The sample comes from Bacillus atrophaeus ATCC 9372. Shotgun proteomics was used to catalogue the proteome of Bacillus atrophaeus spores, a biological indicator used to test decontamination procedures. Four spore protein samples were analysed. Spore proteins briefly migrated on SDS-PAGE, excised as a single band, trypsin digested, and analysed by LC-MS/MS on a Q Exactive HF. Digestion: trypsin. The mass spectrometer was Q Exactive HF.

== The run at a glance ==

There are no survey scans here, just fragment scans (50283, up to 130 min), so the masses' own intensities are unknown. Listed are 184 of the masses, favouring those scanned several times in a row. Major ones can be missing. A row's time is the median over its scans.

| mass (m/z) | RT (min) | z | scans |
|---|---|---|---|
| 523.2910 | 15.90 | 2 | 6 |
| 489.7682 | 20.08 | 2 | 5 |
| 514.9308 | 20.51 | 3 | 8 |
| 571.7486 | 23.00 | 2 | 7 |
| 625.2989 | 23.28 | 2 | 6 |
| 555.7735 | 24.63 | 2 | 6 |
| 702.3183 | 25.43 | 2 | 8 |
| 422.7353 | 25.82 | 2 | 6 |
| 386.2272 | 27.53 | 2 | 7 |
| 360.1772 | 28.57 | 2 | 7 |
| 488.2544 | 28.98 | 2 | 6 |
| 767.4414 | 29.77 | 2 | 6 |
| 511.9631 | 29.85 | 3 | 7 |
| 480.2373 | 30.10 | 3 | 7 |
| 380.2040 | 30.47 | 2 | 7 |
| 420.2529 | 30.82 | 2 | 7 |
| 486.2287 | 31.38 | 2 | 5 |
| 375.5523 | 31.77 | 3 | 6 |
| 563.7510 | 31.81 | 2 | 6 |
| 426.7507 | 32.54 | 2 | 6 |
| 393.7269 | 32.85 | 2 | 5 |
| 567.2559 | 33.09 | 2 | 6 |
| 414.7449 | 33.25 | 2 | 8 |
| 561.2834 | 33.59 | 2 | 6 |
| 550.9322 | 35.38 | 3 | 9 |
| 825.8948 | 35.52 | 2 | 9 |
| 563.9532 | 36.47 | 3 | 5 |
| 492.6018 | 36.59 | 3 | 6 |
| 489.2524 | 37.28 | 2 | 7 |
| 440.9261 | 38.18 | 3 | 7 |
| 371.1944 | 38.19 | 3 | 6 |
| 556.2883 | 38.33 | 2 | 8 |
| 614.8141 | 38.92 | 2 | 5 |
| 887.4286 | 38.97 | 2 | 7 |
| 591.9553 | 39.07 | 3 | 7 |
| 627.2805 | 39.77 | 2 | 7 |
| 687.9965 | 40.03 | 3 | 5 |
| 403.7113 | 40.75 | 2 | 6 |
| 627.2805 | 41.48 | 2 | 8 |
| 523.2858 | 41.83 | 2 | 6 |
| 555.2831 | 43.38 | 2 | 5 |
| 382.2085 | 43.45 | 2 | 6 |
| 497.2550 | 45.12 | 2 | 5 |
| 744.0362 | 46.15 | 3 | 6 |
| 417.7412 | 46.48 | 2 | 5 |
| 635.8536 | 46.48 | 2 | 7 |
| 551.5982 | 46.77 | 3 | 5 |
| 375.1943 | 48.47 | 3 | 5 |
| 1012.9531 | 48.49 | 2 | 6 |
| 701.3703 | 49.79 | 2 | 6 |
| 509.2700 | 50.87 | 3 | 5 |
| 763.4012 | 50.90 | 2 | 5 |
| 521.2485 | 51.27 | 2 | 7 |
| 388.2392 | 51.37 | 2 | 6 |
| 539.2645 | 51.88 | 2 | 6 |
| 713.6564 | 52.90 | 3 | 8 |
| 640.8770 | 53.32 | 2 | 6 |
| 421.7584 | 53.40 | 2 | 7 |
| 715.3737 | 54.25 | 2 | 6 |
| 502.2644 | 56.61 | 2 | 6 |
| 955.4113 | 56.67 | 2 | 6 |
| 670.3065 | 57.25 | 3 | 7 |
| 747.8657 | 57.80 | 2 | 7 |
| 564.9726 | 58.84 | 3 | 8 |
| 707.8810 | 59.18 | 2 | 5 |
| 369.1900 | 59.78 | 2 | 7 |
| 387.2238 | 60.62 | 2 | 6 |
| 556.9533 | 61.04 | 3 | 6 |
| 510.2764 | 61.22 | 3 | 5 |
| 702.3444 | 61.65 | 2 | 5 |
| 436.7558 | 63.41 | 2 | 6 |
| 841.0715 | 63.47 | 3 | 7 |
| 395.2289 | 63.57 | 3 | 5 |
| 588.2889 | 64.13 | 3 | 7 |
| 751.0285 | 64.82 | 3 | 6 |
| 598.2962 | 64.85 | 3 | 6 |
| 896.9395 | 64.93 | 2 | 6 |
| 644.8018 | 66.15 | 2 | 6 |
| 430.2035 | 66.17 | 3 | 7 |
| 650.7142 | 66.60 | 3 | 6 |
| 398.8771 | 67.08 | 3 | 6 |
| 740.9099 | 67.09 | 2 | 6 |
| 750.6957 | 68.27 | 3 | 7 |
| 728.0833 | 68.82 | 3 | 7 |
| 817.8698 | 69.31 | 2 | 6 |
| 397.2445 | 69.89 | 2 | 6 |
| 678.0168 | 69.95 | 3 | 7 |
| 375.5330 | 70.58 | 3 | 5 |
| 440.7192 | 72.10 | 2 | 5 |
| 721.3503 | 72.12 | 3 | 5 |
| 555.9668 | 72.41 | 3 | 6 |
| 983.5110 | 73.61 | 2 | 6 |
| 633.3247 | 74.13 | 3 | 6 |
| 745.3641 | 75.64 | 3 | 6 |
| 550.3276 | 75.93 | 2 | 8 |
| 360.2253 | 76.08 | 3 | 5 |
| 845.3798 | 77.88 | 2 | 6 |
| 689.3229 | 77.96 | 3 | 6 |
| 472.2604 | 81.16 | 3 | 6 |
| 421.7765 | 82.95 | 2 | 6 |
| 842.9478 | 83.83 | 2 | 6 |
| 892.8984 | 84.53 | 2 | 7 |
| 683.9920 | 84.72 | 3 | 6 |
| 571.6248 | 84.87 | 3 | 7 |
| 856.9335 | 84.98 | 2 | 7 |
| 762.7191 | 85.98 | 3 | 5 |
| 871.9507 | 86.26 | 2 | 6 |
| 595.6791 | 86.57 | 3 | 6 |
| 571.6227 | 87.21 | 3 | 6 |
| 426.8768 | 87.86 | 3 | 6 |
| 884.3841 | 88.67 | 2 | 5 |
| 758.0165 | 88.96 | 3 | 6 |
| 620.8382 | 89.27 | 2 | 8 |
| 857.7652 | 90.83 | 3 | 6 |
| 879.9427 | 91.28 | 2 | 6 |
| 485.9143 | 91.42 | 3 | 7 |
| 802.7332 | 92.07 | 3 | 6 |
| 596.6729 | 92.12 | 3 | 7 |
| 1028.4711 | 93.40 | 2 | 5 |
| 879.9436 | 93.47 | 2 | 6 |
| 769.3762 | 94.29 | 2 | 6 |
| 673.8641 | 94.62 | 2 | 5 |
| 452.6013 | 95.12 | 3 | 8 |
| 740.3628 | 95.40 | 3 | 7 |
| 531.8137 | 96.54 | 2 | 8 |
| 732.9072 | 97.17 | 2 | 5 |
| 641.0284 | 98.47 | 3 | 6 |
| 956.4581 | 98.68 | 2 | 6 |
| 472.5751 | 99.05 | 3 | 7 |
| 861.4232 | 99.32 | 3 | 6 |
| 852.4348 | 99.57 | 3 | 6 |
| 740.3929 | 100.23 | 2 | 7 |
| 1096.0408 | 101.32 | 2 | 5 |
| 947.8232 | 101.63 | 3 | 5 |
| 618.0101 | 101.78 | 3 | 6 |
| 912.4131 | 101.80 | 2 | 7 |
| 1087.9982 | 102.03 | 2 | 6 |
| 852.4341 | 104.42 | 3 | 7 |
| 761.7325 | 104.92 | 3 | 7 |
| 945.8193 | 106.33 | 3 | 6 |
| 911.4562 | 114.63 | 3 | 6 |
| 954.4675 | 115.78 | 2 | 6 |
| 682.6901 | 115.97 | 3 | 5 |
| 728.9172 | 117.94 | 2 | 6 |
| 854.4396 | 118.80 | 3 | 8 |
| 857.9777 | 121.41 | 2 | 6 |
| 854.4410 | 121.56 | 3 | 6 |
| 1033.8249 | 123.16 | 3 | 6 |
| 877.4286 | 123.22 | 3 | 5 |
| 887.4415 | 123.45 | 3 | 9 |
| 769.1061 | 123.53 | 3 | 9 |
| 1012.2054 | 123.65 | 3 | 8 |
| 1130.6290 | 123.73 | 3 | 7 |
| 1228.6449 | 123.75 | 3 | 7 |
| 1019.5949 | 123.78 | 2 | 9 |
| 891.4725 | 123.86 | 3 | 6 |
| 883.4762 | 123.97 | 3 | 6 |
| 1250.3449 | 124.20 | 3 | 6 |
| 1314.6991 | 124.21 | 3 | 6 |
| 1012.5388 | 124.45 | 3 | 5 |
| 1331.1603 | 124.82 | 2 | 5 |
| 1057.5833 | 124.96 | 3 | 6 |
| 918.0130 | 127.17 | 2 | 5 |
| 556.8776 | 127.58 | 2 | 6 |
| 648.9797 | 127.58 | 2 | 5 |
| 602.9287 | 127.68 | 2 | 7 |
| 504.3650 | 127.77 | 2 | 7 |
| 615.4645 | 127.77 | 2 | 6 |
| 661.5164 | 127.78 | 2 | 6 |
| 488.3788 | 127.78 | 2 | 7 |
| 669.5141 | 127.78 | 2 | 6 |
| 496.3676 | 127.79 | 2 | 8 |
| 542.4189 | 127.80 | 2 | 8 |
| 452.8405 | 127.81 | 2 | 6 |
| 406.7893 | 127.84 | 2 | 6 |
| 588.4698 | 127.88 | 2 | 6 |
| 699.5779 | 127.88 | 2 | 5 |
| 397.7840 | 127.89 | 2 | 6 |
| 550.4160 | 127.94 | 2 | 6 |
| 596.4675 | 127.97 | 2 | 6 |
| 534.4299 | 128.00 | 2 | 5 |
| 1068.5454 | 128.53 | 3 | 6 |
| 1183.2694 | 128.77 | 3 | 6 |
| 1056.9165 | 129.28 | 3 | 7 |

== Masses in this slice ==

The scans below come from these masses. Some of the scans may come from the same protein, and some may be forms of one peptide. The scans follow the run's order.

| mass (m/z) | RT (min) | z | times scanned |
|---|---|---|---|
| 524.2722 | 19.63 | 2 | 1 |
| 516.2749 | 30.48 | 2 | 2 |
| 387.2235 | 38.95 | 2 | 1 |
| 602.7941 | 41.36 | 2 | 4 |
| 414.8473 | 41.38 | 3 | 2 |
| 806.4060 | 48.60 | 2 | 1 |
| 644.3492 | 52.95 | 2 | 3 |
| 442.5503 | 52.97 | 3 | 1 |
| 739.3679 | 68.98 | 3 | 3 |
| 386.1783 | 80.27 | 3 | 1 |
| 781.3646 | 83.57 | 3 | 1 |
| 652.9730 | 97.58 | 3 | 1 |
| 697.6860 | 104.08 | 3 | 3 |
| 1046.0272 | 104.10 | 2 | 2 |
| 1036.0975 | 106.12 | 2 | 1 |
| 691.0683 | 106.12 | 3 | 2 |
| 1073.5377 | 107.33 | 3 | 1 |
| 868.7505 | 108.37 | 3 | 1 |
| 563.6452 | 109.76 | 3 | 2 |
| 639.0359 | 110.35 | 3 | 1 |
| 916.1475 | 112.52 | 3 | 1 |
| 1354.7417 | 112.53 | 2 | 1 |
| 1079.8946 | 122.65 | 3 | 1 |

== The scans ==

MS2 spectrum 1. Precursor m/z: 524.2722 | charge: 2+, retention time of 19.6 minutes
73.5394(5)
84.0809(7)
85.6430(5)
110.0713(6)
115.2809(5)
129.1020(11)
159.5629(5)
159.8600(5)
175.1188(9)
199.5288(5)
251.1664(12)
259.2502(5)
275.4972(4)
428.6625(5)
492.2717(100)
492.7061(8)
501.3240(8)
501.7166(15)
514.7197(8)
Peptide call: AM[+15.9949]VNDLGRR [fairly high, 90%]
Peak identities: 492.27 = precursor-64(2+) | 251.17 = y4(2+) | 175.12 = y1 | 501.32 = y4

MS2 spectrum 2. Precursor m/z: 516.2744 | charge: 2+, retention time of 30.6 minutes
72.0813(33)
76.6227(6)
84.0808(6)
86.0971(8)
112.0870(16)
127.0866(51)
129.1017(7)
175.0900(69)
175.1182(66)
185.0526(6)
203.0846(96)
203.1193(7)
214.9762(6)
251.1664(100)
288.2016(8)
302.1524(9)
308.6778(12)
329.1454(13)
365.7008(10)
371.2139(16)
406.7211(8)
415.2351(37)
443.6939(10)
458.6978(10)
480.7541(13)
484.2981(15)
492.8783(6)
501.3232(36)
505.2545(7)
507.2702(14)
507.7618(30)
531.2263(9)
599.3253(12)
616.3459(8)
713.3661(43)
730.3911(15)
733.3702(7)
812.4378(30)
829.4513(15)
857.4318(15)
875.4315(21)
Against scan 1, the neutral mass is about 16.00 Da lighter. The peaks in common include that scan's y1, y4 and y4(2+).
Peptide call: AMVNDLGRR [high, 99%]
Peak identities: 251.17 = y4(2+) | 203.08 = b2 | 175.09 = a2 | 175.12 = y1 | 713.37 = y6-17 | 415.24 = y7(2+) | 501.32 = y4 | 72.08 = imm. V | 507.76 = precursor-17(2+) | 812.44 = y7-17 | 112.09 = imm. R-17 | 371.21 = y3-17 | 730.39 = y6 | 857.43 = b8 | 829.45 = y7 | 484.30 = y4-17 | 507.27 = precursor-18(2+) | 480.75 = y8(2+) | 329.15 = int(VND) | 308.68 = y5(2+) | 599.33 = y5-17 | 365.70 = y6(2+) | 531.23 = b5 | 302.15 = b3 | 406.72 = y7-17(2+) | 86.10 = imm. L/I | 616.35 = y5

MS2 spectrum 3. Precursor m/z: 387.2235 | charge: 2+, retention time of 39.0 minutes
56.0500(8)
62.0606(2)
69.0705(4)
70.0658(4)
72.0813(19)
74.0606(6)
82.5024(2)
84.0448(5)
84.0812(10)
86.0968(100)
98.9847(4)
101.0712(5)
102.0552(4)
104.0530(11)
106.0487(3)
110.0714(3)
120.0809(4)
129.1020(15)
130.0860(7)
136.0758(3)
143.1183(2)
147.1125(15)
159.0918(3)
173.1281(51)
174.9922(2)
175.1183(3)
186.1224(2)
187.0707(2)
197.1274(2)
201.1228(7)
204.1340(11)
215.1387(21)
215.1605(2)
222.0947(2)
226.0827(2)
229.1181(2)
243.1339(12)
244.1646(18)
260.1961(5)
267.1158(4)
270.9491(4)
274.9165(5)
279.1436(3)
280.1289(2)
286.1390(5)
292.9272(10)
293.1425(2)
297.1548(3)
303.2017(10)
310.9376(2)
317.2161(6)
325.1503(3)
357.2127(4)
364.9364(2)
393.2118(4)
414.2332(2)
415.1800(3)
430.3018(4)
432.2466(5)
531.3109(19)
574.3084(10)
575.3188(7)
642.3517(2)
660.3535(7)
Peptide call: IEVEGVK [high, 98%]
Peak identities: 86.10 = imm. L/I | 215.14 = a2 | 72.08 = imm. V | 531.31 = y5 | 129.10 = y1-18 | 147.11 = y1 | 243.13 = b2 | 84.08 = imm. K-17 | 303.20 = y3 | 201.12 = int(EV-28) | 130.09 = y1-17 | 660.35 = y6 | 432.25 = y4 | 286.14 = int(VEG) | 84.04 = imm. E-18 | 102.06 = imm. E | 415.18 = int(EVEG) | 414.23 = y4-18 | 642.35 = y6-18 | 229.12 = int(EV) | 187.07 = int(EG)

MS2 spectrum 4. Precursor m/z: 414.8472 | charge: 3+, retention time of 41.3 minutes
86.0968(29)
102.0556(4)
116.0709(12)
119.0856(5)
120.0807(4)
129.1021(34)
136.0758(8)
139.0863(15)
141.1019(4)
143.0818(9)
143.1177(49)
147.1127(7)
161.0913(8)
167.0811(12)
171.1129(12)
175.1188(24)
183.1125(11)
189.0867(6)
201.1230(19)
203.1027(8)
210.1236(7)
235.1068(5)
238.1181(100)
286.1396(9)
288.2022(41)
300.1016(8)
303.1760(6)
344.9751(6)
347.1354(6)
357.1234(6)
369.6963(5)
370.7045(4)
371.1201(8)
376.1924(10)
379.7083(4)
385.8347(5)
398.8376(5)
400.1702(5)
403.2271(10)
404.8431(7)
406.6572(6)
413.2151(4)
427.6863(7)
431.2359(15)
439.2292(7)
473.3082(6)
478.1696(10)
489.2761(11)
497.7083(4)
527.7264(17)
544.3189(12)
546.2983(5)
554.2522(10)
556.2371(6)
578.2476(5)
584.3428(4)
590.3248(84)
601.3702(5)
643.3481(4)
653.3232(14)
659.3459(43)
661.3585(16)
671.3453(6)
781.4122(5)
Peptide call: STAEAENVDIR, carrying a calcium ion in place of two protons (+37.947 Da) at an undetermined site [fairly high, 90%]
Peak identities: 288.20 = y2 | 86.10 = imm. L/I | 175.12 = y1 | 527.73 = y9(2+) | 403.23 = y3 | 161.09 = a2 | 427.69 = y7(2+) | 189.09 = b2 | 578.25 = y10(2+) | 385.83 = y10(3+) | 102.06 = imm. E

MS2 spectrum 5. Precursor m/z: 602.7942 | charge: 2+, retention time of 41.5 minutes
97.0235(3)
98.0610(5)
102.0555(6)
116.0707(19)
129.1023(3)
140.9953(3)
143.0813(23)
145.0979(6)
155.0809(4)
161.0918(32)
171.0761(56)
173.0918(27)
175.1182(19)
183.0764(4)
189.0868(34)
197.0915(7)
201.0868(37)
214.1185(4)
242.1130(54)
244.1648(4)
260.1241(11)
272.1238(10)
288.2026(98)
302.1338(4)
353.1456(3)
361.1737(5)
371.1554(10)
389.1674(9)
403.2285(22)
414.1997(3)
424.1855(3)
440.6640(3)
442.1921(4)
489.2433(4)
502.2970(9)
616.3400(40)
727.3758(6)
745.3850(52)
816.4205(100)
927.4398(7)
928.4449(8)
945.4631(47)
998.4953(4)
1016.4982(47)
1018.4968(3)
Against scan 4, this peptide measures about 37.95 Da lighter. Recurring here: scan 4's b2, y1, y2 and y3.
Peptide call: STAEAENVDIR [high, 99%]
Peak identities: 816.42 = y7 | 288.20 = y2 | 171.08 = b2-18 | 242.11 = b3-18 | 745.39 = y6 | 945.46 = y8 | 1016.50 = y9 | 616.34 = y5 | 201.09 = int(AE) | 189.09 = b2 | 161.09 = a2 | 173.09 = int(TA) | 403.23 = y3 | 175.12 = y1 | 260.12 = b3 | 371.16 = b4-18 | 272.12 = int(AEA) | 502.30 = y4 | 389.17 = b4 | 727.38 = y6-18 | 102.06 = imm. E | 145.10 = int(TA-28) | 361.17 = a4 | 998.50 = y9-18 | 183.08 = int(AE-18) | 302.13 = int(TAE) | 214.12 = int(NV) | 155.08 = int(TA-18) | 442.19 = b5-18 | 414.20 = int(AENV)

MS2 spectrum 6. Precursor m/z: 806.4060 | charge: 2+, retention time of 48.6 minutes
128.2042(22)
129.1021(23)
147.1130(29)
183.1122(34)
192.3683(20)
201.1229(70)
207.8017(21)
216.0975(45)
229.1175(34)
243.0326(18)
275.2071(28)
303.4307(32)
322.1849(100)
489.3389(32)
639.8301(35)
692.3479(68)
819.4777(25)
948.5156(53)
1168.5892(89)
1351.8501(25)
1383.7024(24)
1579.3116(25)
Peptide call: EVSQGYEC[+57.0215]GITIKK [high, 99%]
Peak identities: 201.12 = a2 | 692.35 = y12(2+) | 948.52 = y8 | 216.10 = int(SQ) | 639.83 = y11-18(2+) | 229.12 = b2 | 489.34 = y4 | 147.11 = y1 | 275.21 = y2 | 819.48 = y7 | 1383.70 = y12 | 129.10 = y1-18

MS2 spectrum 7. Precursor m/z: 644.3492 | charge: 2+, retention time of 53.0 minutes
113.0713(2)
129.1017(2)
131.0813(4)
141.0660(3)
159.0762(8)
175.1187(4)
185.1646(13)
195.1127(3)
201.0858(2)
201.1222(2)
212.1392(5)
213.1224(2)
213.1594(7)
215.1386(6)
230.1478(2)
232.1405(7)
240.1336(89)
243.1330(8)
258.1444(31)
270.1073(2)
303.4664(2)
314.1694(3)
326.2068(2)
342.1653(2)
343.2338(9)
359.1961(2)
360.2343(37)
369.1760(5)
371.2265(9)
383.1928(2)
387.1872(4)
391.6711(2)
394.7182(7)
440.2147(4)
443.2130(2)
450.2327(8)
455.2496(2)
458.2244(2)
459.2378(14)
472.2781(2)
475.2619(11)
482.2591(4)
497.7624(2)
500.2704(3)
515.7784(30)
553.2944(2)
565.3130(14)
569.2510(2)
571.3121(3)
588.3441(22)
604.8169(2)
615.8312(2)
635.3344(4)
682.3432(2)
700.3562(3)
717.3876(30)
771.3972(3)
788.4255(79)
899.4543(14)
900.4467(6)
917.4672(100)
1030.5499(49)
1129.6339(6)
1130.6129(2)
Peptide call: GTVIEAELDKGR [high, 99%]
Peak identities: 917.47 = y8 | 240.13 = b3-18 | 788.43 = y7 | 1030.55 = y9 | 360.23 = y3 | 258.14 = b3 | 717.39 = y6 | 515.78 = y9(2+) | 588.34 = y5 | 459.24 = y8(2+) | 899.45 = y8-18 | 565.31 = y10(2+) | 185.16 = int(VI-28) | 475.26 = y4 | 343.23 = a4 | 371.23 = b4 | 159.08 = b2 | 243.13 = int(IE) | 450.23 = y8-18(2+) | 232.14 = y2 | 394.72 = y7(2+) | 213.16 = int(VI) | 215.14 = int(IE-28) | 900.45 = y8-17 | 482.26 = b5-18 | 131.08 = a2 | 175.12 = y1 | 571.31 = b6 | 500.27 = b5 | 314.17 = int(IEA) | 141.07 = b2-18 | 771.40 = y7-17 | 700.36 = b7 | 443.21 = int(IEAE) | 201.12 = int(TV) | 230.15 = a3 | 472.28 = a5 | 359.20 = y6(2+) | 553.29 = b6-18 | 615.83 = y11(2+) | 201.09 = int(EA) | 682.34 = b7-18

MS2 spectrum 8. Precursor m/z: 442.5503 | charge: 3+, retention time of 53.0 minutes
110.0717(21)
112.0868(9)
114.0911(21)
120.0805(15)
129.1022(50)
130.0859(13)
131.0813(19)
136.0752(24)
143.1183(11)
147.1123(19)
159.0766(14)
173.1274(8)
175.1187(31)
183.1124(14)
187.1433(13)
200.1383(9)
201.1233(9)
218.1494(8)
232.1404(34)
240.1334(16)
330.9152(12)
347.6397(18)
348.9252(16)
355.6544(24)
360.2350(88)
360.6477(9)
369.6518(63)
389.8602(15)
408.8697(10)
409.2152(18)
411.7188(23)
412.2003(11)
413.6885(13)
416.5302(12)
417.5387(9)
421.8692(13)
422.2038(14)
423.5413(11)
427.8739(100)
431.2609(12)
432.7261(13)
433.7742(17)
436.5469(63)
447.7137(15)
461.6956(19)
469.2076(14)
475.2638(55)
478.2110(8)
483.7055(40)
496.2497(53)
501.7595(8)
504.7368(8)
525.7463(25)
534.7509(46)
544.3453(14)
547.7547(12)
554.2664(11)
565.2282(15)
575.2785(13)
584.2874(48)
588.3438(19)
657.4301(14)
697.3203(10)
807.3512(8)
Compared with scan 7, the neutral mass is about 37.95 Da heavier. Shared peaks include scan 7's b2, y1, y2, y3, y4 and y5. Moved by the same mass, divided by the ion's charge: that scan's y7(2+) to 413.69, y8(2+) to 478.21, y9(2+) to 534.75, y10(2+) to 584.29.
Peptide call: GTVIEAELDKGR plus a calcium ion in place of two protons (+37.947 Da), site not determined [fairly high, 90%]
Peak identities: 360.24 = y3 | 436.55 = precursor-18(3+) | 475.26 = y4 | 584.29 = y10(2+) | 534.75 = y9(2+) | 232.14 = y2 | 175.12 = y1 | 525.75 = y9-18(2+) | 588.34 = y5 | 131.08 = a2 | 240.13 = b3-18 | 389.86 = y10(3+) | 159.08 = b2 | 183.11 = int(TV-18) | 469.21 = y8-18(2+) | 413.69 = y7(2+) | 575.28 = y10-18(2+) | 547.75 = b10(2+) | 423.54 = y11(3+) | 201.12 = int(TV) | 112.09 = imm. R-17 | 173.13 = int(TV-28) | 478.21 = y8(2+)

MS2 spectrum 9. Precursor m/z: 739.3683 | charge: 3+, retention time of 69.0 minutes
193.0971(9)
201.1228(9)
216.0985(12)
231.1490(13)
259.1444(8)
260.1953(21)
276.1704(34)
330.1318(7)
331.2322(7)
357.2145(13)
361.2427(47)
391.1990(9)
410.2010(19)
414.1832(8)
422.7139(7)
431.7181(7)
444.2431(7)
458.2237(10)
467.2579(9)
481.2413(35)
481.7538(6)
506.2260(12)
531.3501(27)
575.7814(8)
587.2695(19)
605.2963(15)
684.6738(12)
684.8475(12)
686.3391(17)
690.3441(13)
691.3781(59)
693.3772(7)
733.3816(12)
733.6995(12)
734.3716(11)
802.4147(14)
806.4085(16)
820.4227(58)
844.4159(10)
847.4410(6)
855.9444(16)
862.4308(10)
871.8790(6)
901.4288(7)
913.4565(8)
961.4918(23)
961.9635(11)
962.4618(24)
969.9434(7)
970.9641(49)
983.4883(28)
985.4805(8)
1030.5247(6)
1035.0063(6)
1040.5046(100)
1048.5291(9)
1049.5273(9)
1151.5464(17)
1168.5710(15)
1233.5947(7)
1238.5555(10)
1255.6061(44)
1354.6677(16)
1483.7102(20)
Peptide call: FKDDVKEVSQGYEC[+57.0215]GITIK [high, 99%]
Peak identities: 1040.50 = y9 | 691.38 = y6 | 820.42 = y7 | 970.96 = y17(2+) | 361.24 = y3 | 1255.61 = y11 | 276.17 = b2 | 983.49 = y8 | 531.35 = y5 | 962.46 = y17-17(2+) | 961.49 = b8 | 260.20 = y2 | 1483.71 = y13 | 1151.55 = y10-17 | 1354.67 = y12 | 855.94 = y15(2+) | 806.41 = y14(2+) | 1168.57 = y10 | 605.30 = b5 | 802.41 = y7-18 | 690.34 = y18(3+) | 357.21 = int(VKE) | 733.70 = precursor-17(3+) | 216.10 = int(SQ) | 506.23 = b4 | 733.38 = b6 | 961.96 = y17-18(2+) | 844.42 = b7-18 | 458.22 = int(KDDV) | 862.43 = b7 | 1238.56 = y11-17 | 1049.53 = b9 isotope | 1048.53 = b9 | 391.20 = b3 | 913.46 = y16(2+) | 575.78 = y10-18(2+) | 259.14 = b2-17 | 431.72 = b7(2+) | 969.94 = b17-18(2+) | 422.71 = b7-18(2+) | 1233.59 = b11 | 444.24 = int(KEVS) | 330.13 = int(DDV) | 871.88 = b15(2+) | 847.44 = y15-17(2+) | 1030.52 = b9-18 | 1035.01 = y18(2+)

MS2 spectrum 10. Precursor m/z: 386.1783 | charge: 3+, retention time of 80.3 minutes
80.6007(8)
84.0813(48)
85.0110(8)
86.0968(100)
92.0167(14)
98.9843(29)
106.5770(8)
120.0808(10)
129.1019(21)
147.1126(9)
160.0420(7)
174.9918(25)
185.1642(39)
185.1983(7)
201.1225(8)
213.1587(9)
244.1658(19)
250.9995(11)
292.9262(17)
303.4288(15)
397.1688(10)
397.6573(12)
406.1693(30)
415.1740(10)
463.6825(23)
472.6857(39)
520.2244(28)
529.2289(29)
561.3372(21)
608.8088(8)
Peptide call: VIDEIEAAMK with a calcium ion in place of two protons (+37.947 Da); the site is not settled [very low, 30%]
Peak identities: 86.10 = imm. L/I | 84.08 = imm. K-17 | 472.69 = y8(2+) | 185.16 = a2 | 406.17 = y7-18(2+) | 529.23 = y9(2+) | 520.22 = y9-18(2+) | 463.68 = y8-18(2+) | 129.10 = y1-18 | 415.17 = y7(2+) | 213.16 = b2 | 147.11 = y1

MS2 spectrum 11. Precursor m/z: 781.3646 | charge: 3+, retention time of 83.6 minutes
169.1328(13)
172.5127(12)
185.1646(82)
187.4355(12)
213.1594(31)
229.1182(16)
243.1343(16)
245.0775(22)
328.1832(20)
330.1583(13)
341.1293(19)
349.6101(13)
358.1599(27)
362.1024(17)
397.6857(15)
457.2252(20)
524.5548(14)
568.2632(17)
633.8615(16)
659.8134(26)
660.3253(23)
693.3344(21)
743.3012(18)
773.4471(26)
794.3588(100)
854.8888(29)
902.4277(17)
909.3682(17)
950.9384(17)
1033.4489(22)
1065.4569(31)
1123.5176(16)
Peptide call: VIDEIEAAM[+15.9949]KGM[+15.9949]LDPEYEEK [fairly high, 90%]
Peak identities: 794.36 = y6 | 185.16 = a2 | 213.16 = b2 | 1065.46 = y18(2+) | 358.16 = int(IDE) | 245.08 = int(DE) | 457.23 = b4 | 328.18 = b3 | 909.37 = y7 | 568.26 = y4 | 229.12 = int(ID) | 243.13 = int(EI) | 397.69 = y6(2+)

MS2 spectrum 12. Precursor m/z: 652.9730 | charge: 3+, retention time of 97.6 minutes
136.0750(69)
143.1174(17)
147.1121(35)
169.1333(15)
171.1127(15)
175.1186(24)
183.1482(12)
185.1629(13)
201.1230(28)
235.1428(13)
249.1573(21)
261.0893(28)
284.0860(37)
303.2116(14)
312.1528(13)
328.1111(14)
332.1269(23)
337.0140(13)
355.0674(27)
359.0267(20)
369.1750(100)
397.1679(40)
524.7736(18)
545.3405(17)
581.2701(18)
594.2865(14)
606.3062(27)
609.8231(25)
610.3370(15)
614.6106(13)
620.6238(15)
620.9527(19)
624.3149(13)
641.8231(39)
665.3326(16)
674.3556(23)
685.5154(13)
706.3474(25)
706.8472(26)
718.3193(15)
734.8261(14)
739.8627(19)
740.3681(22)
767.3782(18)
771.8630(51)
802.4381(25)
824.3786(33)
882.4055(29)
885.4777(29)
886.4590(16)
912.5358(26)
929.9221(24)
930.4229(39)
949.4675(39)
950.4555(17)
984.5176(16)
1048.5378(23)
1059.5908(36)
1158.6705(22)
Peptide call: EGDIMEAYVM[+15.9949]QEIERK [high, 99%]
Peak identities: 136.08 = imm. Y | 771.86 = y12(2+) | 397.17 = b4-18 | 949.47 = y7 | 641.82 = y10(2+) | 284.09 = b3-18 | 147.11 = y1 | 885.48 = y7-64 | 606.31 = y9(2+) | 706.85 = y11(2+) isotope | 706.35 = y11(2+) | 609.82 = y10-64(2+) | 802.44 = y6 | 332.13 = int(MEA) | 1048.54 = y8 | 740.37 = y12-64(2+) isotope | 739.86 = y12-64(2+) | 524.77 = y8(2+) | 545.34 = y4 | 303.21 = y2

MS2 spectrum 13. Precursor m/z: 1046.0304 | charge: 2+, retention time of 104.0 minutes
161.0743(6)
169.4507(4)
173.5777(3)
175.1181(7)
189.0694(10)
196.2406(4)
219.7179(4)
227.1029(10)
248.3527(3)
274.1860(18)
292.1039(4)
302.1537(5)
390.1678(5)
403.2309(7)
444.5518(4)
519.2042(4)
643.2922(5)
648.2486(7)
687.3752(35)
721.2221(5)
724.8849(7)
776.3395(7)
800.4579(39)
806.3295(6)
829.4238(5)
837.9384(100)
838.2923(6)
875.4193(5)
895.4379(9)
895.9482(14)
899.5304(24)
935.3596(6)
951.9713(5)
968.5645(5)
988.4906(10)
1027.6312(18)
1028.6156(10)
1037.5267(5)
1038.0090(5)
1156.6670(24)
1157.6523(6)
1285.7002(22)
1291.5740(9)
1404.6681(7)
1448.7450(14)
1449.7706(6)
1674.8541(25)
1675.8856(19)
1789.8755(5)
Peptide call: GMLDPEYEEKVIGQVEVR [high, 99%]
Peak identities: 837.94 = y14(2+) | 800.46 = y7 | 687.38 = y6 | 1674.85 = y14 | 1156.67 = y10 | 899.53 = y8 | 1285.70 = y11 | 274.19 = y2 | 1027.63 = y9 | 189.07 = b2 | 227.10 = int(PE) | 1291.57 = b11 | 895.44 = y15(2+) | 648.25 = int(PEYEE) | 724.88 = y12(2+) | 175.12 = y1 | 403.23 = y3 | 776.34 = int(PEYEEK) | 1404.67 = b12 | 806.33 = b7 | 161.07 = a2 | 302.15 = b3 | 1789.88 = y15 | 1037.53 = precursor-17(2+) | 829.42 = y14-17(2+) | 519.20 = int(PEYE)

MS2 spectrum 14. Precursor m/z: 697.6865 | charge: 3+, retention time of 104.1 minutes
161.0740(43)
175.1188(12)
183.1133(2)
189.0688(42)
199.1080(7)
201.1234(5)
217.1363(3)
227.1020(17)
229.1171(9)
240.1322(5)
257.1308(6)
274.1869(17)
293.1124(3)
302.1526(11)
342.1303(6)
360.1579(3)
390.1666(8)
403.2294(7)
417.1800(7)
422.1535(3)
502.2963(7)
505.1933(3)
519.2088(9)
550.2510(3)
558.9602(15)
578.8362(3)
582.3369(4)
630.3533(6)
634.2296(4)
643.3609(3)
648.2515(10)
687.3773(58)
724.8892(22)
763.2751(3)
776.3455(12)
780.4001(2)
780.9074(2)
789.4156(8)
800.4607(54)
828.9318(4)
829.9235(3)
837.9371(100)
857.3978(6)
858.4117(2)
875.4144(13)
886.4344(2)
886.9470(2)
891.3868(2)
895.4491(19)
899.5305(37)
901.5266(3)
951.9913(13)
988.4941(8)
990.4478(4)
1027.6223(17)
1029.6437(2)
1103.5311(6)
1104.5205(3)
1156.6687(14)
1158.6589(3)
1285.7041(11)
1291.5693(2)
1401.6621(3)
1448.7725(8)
Same neutral mass as scan 13, at another charge and at about the same time. Recurring here: scan 13's y7, y8, y9, y10, y11, y12(2+), y14(2+) and y15(2+).
Peptide call: GMLDPEYEEKVIGQVEVR [high, 99%]
Peak identities: 837.94 = y14(2+) | 687.38 = y6 | 800.46 = y7 | 161.07 = a2 | 189.07 = b2 | 899.53 = y8 | 724.89 = y12(2+) | 895.45 = y15(2+) | 274.19 = y2 | 1027.62 = y9 | 227.10 = int(PE) | 1156.67 = y10 | 951.99 = y16(2+) | 776.35 = int(PEYEEK) | 175.12 = y1 | 1285.70 = y11 | 302.15 = b3 | 648.25 = int(PEYEE) | 519.21 = int(PEYE) | 229.12 = int(LD) | 390.17 = int(PEY) | 789.42 = y13(2+) | 1448.77 = y12 | 417.18 = b4 | 403.23 = y3 | 502.30 = y4 | 199.11 = int(PE-28) | 342.13 = int(DPE) | 630.35 = y5 | 201.12 = int(LD-28) | 828.93 = y14-18(2+) | 422.15 = int(EYE) | 578.84 = y10(2+) | 293.11 = int(EY) | 643.36 = y11(2+) | 360.16 = int(MLD) | 505.19 = int(DPEY) | 550.25 = int(YEEK) | 780.91 = y13-18(2+) isotope | 780.40 = y13-18(2+)

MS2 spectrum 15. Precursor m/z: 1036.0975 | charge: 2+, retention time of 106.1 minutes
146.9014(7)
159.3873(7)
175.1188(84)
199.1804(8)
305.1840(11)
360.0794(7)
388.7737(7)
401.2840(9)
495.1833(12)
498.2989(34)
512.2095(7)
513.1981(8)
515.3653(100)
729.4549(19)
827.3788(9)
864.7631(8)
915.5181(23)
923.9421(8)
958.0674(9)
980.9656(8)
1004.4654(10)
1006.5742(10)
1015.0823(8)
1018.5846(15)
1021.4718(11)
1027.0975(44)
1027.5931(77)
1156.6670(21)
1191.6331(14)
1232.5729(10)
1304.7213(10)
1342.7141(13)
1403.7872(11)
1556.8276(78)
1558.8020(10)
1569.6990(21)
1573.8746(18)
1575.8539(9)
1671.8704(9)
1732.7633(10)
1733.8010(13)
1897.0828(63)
Peptide call: LIRDGIVIFEGEVDVLKR [fairly high, 90%]
Peak identities: 515.37 = y4 | 175.12 = y1 | 1556.83 = b14 | 1027.59 = precursor-17(2+) | 1897.08 = b17 | 1027.10 = precursor-18(2+) | 498.30 = b4 | 915.52 = y8 | 1156.67 = b10 | 729.45 = y6 | 1573.87 = y14 | 1191.63 = y10 | 1342.71 = b12 | 1403.79 = y12 | 1304.72 = y11 | 1671.87 = y15-17 | 199.18 = a2

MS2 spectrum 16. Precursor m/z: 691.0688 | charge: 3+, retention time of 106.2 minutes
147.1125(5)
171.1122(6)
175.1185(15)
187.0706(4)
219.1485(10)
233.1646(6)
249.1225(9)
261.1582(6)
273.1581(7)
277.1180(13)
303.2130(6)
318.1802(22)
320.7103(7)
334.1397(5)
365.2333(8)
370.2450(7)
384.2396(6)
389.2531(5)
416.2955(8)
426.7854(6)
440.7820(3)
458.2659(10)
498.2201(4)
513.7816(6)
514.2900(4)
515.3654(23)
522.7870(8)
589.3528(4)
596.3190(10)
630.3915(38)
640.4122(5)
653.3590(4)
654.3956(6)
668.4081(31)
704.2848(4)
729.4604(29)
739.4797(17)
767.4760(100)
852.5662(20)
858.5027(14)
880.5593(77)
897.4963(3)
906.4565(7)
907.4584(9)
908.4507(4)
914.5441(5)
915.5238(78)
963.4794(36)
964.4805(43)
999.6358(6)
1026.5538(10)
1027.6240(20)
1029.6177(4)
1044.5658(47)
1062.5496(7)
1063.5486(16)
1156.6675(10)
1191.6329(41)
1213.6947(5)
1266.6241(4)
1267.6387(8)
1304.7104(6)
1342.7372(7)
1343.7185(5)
Same neutral mass as scan 15, in a different charge state and at about the same time. The peaks in common include that scan's b10, b12, y1, y4, y6, y8, y10 and y11.
Peptide call: LIRDGIVIFEGEVDVLKR [high, 99%]
Peak identities: 767.48 = b7 | 915.52 = y8 | 880.56 = b8 | 1044.57 = y9 | 1191.63 = y10 | 630.39 = y5 | 668.41 = b6 | 729.46 = y6 | 515.37 = y4 | 1027.62 = b9 | 852.57 = a8 | 739.48 = a7 | 175.12 = y1 | 858.50 = y7 | 277.12 = int(FE) | 596.32 = y10(2+) | 1026.55 = y9-18 | 458.27 = y8(2+) | 1156.67 = b10 | 249.12 = int(FE-28) | 522.79 = y9(2+) | 416.30 = y3 | 365.23 = y6(2+) | 1342.74 = b12 | 233.16 = int(IF-28) | 303.21 = y2 | 513.78 = y9-18(2+) | 999.64 = a9 | 171.11 = int(GI) | 1304.71 = y11 | 384.24 = b7(2+) | 261.16 = int(IF) | 640.41 = a6 | 334.14 = int(FEG) | 1213.69 = b11 | 187.07 = int(EG) | 440.78 = b8(2+)

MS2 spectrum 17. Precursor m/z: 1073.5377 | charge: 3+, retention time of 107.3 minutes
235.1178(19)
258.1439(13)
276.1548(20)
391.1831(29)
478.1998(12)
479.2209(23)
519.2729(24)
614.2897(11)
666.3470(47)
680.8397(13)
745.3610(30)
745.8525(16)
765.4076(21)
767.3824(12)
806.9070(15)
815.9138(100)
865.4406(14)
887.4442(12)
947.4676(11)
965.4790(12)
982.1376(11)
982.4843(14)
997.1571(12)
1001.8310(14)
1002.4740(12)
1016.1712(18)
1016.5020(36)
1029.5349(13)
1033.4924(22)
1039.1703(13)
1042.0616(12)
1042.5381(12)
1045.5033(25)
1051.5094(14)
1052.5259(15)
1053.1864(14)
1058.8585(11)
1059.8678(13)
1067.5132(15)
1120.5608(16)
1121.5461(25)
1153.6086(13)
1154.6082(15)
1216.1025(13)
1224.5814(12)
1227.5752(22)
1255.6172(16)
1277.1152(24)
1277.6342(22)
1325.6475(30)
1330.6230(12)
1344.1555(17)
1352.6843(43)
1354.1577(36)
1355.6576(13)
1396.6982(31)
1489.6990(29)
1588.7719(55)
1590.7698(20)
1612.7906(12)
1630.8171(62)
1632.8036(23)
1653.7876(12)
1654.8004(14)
Peptide call: TAGPSTPVEITGLNEVPHAGDQFLVFKDEK with a sodium ion in place of a proton (+21.982 Da); the site is not settled [low, 40%]
Peak identities: 815.91 = y14(2+) | 1630.82 = y14 | 1588.77 = b16 | 666.35 = y5 | 1352.68 = y24(2+) | 1016.50 = y28(3+) isotope | 1396.70 = y12 | 1325.65 = y11 | 1489.70 = b15 | 391.18 = y3 | 519.27 = y4 | 1277.12 = b25(2+) | 1227.58 = b24(2+) | 1033.49 = b21(2+) | 765.41 = y6 | 276.15 = y2 | 235.12 = int(PH) | 1016.17 = y28(3+) | 1344.16 = y24-17(2+) | 1067.51 = precursor-18(3+) | 806.91 = y14-18(2+) | 1154.61 = y9 isotope | 865.44 = y15(2+) | 1153.61 = y9 | 258.14 = y2-18 | 997.16 = y27(3+) | 478.20 = int(PHAGD) | 767.38 = y13(2+) | 1612.79 = y14-18 | 947.47 = b19(2+)

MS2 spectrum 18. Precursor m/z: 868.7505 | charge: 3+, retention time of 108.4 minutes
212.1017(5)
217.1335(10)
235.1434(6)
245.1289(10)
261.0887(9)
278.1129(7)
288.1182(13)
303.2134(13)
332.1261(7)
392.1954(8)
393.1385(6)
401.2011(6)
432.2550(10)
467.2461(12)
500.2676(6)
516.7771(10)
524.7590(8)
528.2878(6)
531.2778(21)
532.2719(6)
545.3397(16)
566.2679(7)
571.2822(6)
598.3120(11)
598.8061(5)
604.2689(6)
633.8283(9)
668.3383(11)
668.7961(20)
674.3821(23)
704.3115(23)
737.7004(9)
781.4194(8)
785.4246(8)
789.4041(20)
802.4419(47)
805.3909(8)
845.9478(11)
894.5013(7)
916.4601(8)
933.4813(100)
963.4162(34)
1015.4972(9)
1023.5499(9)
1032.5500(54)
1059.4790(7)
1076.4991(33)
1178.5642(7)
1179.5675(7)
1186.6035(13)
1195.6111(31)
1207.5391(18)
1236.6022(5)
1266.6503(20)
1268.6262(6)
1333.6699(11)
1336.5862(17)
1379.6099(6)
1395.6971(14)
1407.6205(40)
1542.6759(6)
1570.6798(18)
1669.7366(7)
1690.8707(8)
Peptide call: YNDIREGDIMEAYVMQEIERK isolated at M+2 [high, 99%]
Peak identities: 933.48 = y7 | 1032.55 = y8 | 802.44 = y6 | 1407.62 = b12 | 963.42 = b8 | 1076.50 = b9 | 1195.61 = y9 | 674.38 = y5 | 704.31 = b12(2+) | 1266.65 = y10 | 668.80 = b11(2+) | 1207.54 = b10 | 1570.68 = b13 | 1336.59 = b11 | 545.34 = y4 | 1395.70 = y11 | 303.21 = y2 | 467.25 = y7(2+) | 598.31 = y9(2+) | 432.26 = y3 | 516.78 = y8(2+) | 261.09 = b2-17 | 633.83 = y10(2+) | 916.46 = y7-17 | 1669.74 = b14 | 278.11 = b2 | 1059.48 = b9-17 | 332.13 = int(MEA) | 393.14 = b3 | 604.27 = b10(2+)

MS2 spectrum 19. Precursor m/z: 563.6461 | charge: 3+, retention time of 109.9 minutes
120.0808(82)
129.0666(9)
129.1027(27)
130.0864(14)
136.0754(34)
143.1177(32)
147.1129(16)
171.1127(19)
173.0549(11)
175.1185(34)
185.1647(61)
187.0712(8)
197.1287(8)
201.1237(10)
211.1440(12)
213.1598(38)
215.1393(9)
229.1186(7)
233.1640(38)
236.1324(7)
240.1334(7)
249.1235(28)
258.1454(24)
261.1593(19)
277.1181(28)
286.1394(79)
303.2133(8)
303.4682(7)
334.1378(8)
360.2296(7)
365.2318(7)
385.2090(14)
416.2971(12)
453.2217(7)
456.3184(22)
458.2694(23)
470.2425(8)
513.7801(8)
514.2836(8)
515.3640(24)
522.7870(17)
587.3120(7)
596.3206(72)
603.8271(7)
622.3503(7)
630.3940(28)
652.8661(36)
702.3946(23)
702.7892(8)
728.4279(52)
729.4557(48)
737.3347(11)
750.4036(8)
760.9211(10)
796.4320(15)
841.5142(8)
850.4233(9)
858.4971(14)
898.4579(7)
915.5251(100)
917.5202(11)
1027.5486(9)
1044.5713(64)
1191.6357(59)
Against scan 15, this peptide measures about 382.26 Da lighter. The peaks in common include scan 15's y1, y4, y6, y8 and y10.
Peptide call: DGIVIFEGEVDVLKR [high, 99%]
Peak identities: 915.53 = y8 | 120.08 = imm. F | 286.14 = b3 | 596.32 = y10(2+) | 1044.57 = y9 | 185.16 = int(IV-28) | 1191.64 = y10 | 729.46 = y6 | 233.16 = int(IF-28) | 213.16 = int(IV) | 652.87 = y11(2+) | 175.12 = y1 | 143.12 = int(GI-28) | 249.12 = int(FE-28) | 630.39 = y5 | 277.12 = int(FE) | 258.15 = a3 | 515.36 = y4 | 458.27 = y8(2+) | 702.39 = y12(2+) | 171.11 = int(GI) | 261.16 = int(IF) | 522.79 = y9(2+) | 385.21 = b4 | 858.50 = y7 | 416.30 = y3 | 173.05 = b2 | 201.12 = int(EV-28) | 1027.55 = y9-17 | 187.07 = int(EG) | 303.21 = y2 | 514.28 = y9-17(2+) | 334.14 = int(FEG) | 513.78 = y9-18(2+) | 587.31 = y10-18(2+) | 360.23 = int(VIF) | 229.12 = int(EV) | 365.23 = y6(2+)

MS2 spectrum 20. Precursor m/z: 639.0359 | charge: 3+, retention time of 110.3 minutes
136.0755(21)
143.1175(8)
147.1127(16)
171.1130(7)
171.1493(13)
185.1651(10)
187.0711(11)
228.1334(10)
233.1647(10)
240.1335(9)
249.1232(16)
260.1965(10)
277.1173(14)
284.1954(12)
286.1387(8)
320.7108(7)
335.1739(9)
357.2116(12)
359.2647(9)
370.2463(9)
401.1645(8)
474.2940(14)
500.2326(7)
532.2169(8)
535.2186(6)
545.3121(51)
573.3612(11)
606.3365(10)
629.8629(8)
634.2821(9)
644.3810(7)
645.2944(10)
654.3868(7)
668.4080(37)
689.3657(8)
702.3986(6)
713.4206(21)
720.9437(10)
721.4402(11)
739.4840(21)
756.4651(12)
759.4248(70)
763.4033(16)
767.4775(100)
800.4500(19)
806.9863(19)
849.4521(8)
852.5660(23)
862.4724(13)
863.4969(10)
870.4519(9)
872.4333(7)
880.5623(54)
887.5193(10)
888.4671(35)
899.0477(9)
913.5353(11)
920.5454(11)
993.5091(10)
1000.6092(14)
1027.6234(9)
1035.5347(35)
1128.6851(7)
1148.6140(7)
Against scan 15, this peptide measures about 156.09 Da lighter. Moved by the same mass: that scan's y4 to 359.26 (y3 here), y6 to 573.36 (y5 here), y8 to 759.42 (y7 here), y10 to 1035.53 (y9 here), y11 to 1148.61 (y10 here).
Peptide call: LIRDGIVIFEGEVDVLK [high, 99%]
Peak identities: 767.48 = b7 | 759.42 = y7 | 880.56 = b8 | 668.41 = b6 | 1035.53 = y9 | 888.47 = y8 | 852.57 = a8 | 739.48 = a7 | 147.11 = y1 | 249.12 = int(FE-28) | 474.29 = y4 | 277.12 = int(FE) | 573.36 = y5 | 187.07 = int(EG) | 260.20 = y2 | 870.45 = y8-18 | 1027.62 = b9 | 359.26 = y3 | 286.14 = int(DGI) | 401.16 = int(GEVD) | 1148.61 = y10 | 702.40 = y6
Probable second peptide in the scan: GLLMVMSGIEVK, 2+, precursor 638.85. Ions: 171.11 = b2 | 284.20 = b3 | 763.40 = y7 | 862.47 = y8 | 993.51 = y9

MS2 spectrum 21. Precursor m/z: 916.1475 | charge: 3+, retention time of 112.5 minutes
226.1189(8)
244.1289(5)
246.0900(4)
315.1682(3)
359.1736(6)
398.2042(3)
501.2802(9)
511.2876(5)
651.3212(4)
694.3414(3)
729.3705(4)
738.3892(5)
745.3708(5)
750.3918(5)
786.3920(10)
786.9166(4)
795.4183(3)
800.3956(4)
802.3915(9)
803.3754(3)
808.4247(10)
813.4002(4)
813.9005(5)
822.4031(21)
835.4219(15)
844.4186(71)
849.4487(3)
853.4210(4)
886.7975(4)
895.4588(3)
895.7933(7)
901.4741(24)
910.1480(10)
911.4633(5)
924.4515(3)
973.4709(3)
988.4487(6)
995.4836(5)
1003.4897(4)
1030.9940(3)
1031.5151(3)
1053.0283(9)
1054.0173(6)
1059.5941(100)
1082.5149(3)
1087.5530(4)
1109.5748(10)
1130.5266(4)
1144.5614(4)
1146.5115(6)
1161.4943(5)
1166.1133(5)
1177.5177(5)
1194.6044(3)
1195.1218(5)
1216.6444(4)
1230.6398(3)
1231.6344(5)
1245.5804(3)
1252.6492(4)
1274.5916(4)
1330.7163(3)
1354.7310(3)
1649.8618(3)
Peptide call: no peptide assigned

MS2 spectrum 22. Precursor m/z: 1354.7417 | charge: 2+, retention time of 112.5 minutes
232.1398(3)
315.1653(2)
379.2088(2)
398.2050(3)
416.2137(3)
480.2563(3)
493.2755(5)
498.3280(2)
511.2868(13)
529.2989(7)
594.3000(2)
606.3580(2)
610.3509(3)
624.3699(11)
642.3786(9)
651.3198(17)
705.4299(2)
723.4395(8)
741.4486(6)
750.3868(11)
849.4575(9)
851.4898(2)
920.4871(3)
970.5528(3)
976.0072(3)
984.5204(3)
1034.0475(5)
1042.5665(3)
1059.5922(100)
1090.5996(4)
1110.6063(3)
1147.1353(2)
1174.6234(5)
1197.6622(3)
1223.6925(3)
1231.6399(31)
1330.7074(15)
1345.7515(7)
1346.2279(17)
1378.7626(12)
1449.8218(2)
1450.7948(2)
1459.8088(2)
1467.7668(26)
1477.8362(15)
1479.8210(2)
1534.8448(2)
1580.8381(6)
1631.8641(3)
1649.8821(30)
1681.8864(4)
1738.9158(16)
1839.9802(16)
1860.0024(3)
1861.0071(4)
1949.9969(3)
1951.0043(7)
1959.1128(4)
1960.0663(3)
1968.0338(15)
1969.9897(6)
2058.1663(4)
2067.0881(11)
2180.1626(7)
Peptide call: GSVATLLVQTGTLHVGDPIVVGNTFGR [high, 99%]
Peak identities: 1059.59 = y10 | 1231.64 = y12 | 1649.88 = b17 | 1467.77 = y14 | 651.32 = y6 | 1346.23 = precursor-17(2+) | 1738.92 = y17 | 1839.98 = y18 | 1968.03 = y19 | 1330.71 = y13 | 1477.84 = b15 | 511.29 = b6-18 | 1378.76 = b14 | 2067.09 = y20 | 624.37 = b7-18 | 750.39 = y7 | 642.38 = b7 | 849.46 = y8 | 723.44 = b8-18 | 529.30 = b6 | 1951.00 = y19-17 | 2180.16 = y21 | 741.45 = b8 | 1580.84 = y15 | 1174.62 = y11 | 1034.05 = y20(2+) | 1681.89 = y16 | 2058.17 = b21 | 1959.11 = b20 | 1090.60 = y21(2+) | 1861.01 = b19 isotope | 398.21 = b5-18 | 416.21 = b5 | 232.14 = y2 | 1631.86 = b17-18 | 1197.66 = y23(2+) | 1042.57 = y10-17 | 984.52 = y19(2+) | 480.26 = y4 | 970.55 = b10 | 1860.00 = b19 | 1223.69 = b13-18 | 976.01 = y19-17(2+) | 1110.61 = b12-18 | 1950.00 = y19-18 | 920.49 = y18(2+) | 1147.14 = y22(2+) | 1534.84 = b16 | 851.49 = b9-18 | 379.21 = y3 | 594.30 = y5 | 315.17 = b4 | 1459.81 = b15-18

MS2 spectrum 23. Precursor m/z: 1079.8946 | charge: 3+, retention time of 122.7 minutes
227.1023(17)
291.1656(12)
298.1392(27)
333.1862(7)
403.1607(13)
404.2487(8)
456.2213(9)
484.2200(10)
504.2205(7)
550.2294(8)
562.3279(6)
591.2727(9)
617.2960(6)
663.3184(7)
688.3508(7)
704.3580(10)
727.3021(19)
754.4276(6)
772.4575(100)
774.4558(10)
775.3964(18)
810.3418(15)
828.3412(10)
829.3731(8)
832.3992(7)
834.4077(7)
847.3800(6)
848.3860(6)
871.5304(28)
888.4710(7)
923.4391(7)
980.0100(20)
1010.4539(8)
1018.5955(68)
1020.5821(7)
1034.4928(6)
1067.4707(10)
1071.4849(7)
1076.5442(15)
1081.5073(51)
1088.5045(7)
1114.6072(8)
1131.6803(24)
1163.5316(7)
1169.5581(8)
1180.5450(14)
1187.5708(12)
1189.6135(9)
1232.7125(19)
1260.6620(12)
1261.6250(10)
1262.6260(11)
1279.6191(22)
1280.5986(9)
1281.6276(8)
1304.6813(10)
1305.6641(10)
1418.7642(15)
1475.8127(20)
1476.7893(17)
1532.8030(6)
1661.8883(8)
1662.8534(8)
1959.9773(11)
Peptide call: VM[+15.9949]QELTEYGLVPEAWGGETIFVPLSALSGK [fairly high, 90%]
Peak identities: 772.46 = y8 | 1018.60 = y10 | 871.53 = y9 | 298.14 = int(PEA) | 1131.68 = y11 | 1279.62 = b11 | 1475.81 = y15 | 980.01 = y19(2+) | 1232.71 = y12 | 227.10 = int(PE) | 1418.76 = y14 | 1180.55 = b10 | 1260.66 = y24(2+) | 291.17 = y3 | 1262.63 = b11-18 isotope | 1261.63 = b11-18 | 484.22 = int(PEAW) | 1067.47 = b9 | 829.37 = b7-18 | 1661.89 = y16 | 404.25 = y4 | 1010.45 = b8 | 1114.61 = y22(2+) | 504.22 = b4 | 1163.53 = b10-17 | 617.30 = b5 | 562.33 = y6 | 848.39 = b7 isotope | 847.38 = b7

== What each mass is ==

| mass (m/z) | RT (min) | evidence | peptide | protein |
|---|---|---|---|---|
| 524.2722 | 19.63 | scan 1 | AM[+15.9949]VNDLGRR | infB |
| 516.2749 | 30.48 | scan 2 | AMVNDLGRR | infB |
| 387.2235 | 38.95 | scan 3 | IEVEGVK | infB |
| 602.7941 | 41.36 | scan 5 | STAEAENVDIR | infB |
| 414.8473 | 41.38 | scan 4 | STAEAENVDIR with a calcium ion in place of two protons (+37.947 Da) (unlocalised) | infB |
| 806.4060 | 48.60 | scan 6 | EVSQGYEC[+57.0215]GITIKK | infB |
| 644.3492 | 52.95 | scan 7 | GTVIEAELDKGR | infB |
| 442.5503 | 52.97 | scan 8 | GTVIEAELDKGR + a calcium ion in place of two protons (+37.947 Da) (site open) | infB |
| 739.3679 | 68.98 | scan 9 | FKDDVKEVSQGYEC[+57.0215]GITIK | infB |
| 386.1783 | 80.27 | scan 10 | VIDEIEAAMK, carrying a calcium ion in place of two protons (+37.947 Da) at an undetermined site (only a guess) | infB, if the peptide is right |
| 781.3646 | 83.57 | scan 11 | VIDEIEAAM[+15.9949]KGM[+15.9949]LDPEYEEK | infB |
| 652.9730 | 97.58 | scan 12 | EGDIMEAYVM[+15.9949]QEIERK | infB |
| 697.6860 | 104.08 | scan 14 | GMLDPEYEEKVIGQVEVR | infB |
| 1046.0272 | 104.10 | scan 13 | GMLDPEYEEKVIGQVEVR | infB |
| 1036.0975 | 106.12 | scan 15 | LIRDGIVIFEGEVDVLKR | infB |
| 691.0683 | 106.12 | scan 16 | LIRDGIVIFEGEVDVLKR | infB |
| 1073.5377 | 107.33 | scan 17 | TAGPSTPVEITGLNEVPHAGDQFLVFKDEK and a sodium ion in place of a proton (+21.982 Da), position not fixed by the fragments (only a guess) | infB, if the peptide is right |
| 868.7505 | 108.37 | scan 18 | YNDIREGDIMEAYVMQEIERK isolated at M+2 | infB |
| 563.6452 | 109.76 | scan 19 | DGIVIFEGEVDVLKR | infB |
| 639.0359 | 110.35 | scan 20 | LIRDGIVIFEGEVDVLK | infB |
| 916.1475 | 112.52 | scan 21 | unknown | - |
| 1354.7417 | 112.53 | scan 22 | GSVATLLVQTGTLHVGDPIVVGNTFGR | infB |
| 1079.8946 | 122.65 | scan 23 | VM[+15.9949]QELTEYGLVPEAWGGETIFVPLSALSGK | infB |

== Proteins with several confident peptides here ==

- Scans 1, 2, 3, 4, 5, 6, 7, 8, 9, 11, 12, 13, 14, 15, 16, 18, 19, 20, 22 and 23: 15 peptides of Translation initiation factor IF-2 (infB, A0ABM5LWF1). These scans cover residues 342-371, 399-437, 440-448, 543-549, 588-598, 606-633 and 662-720 of its 720 residues. Scans 10 and 17 may belong here too.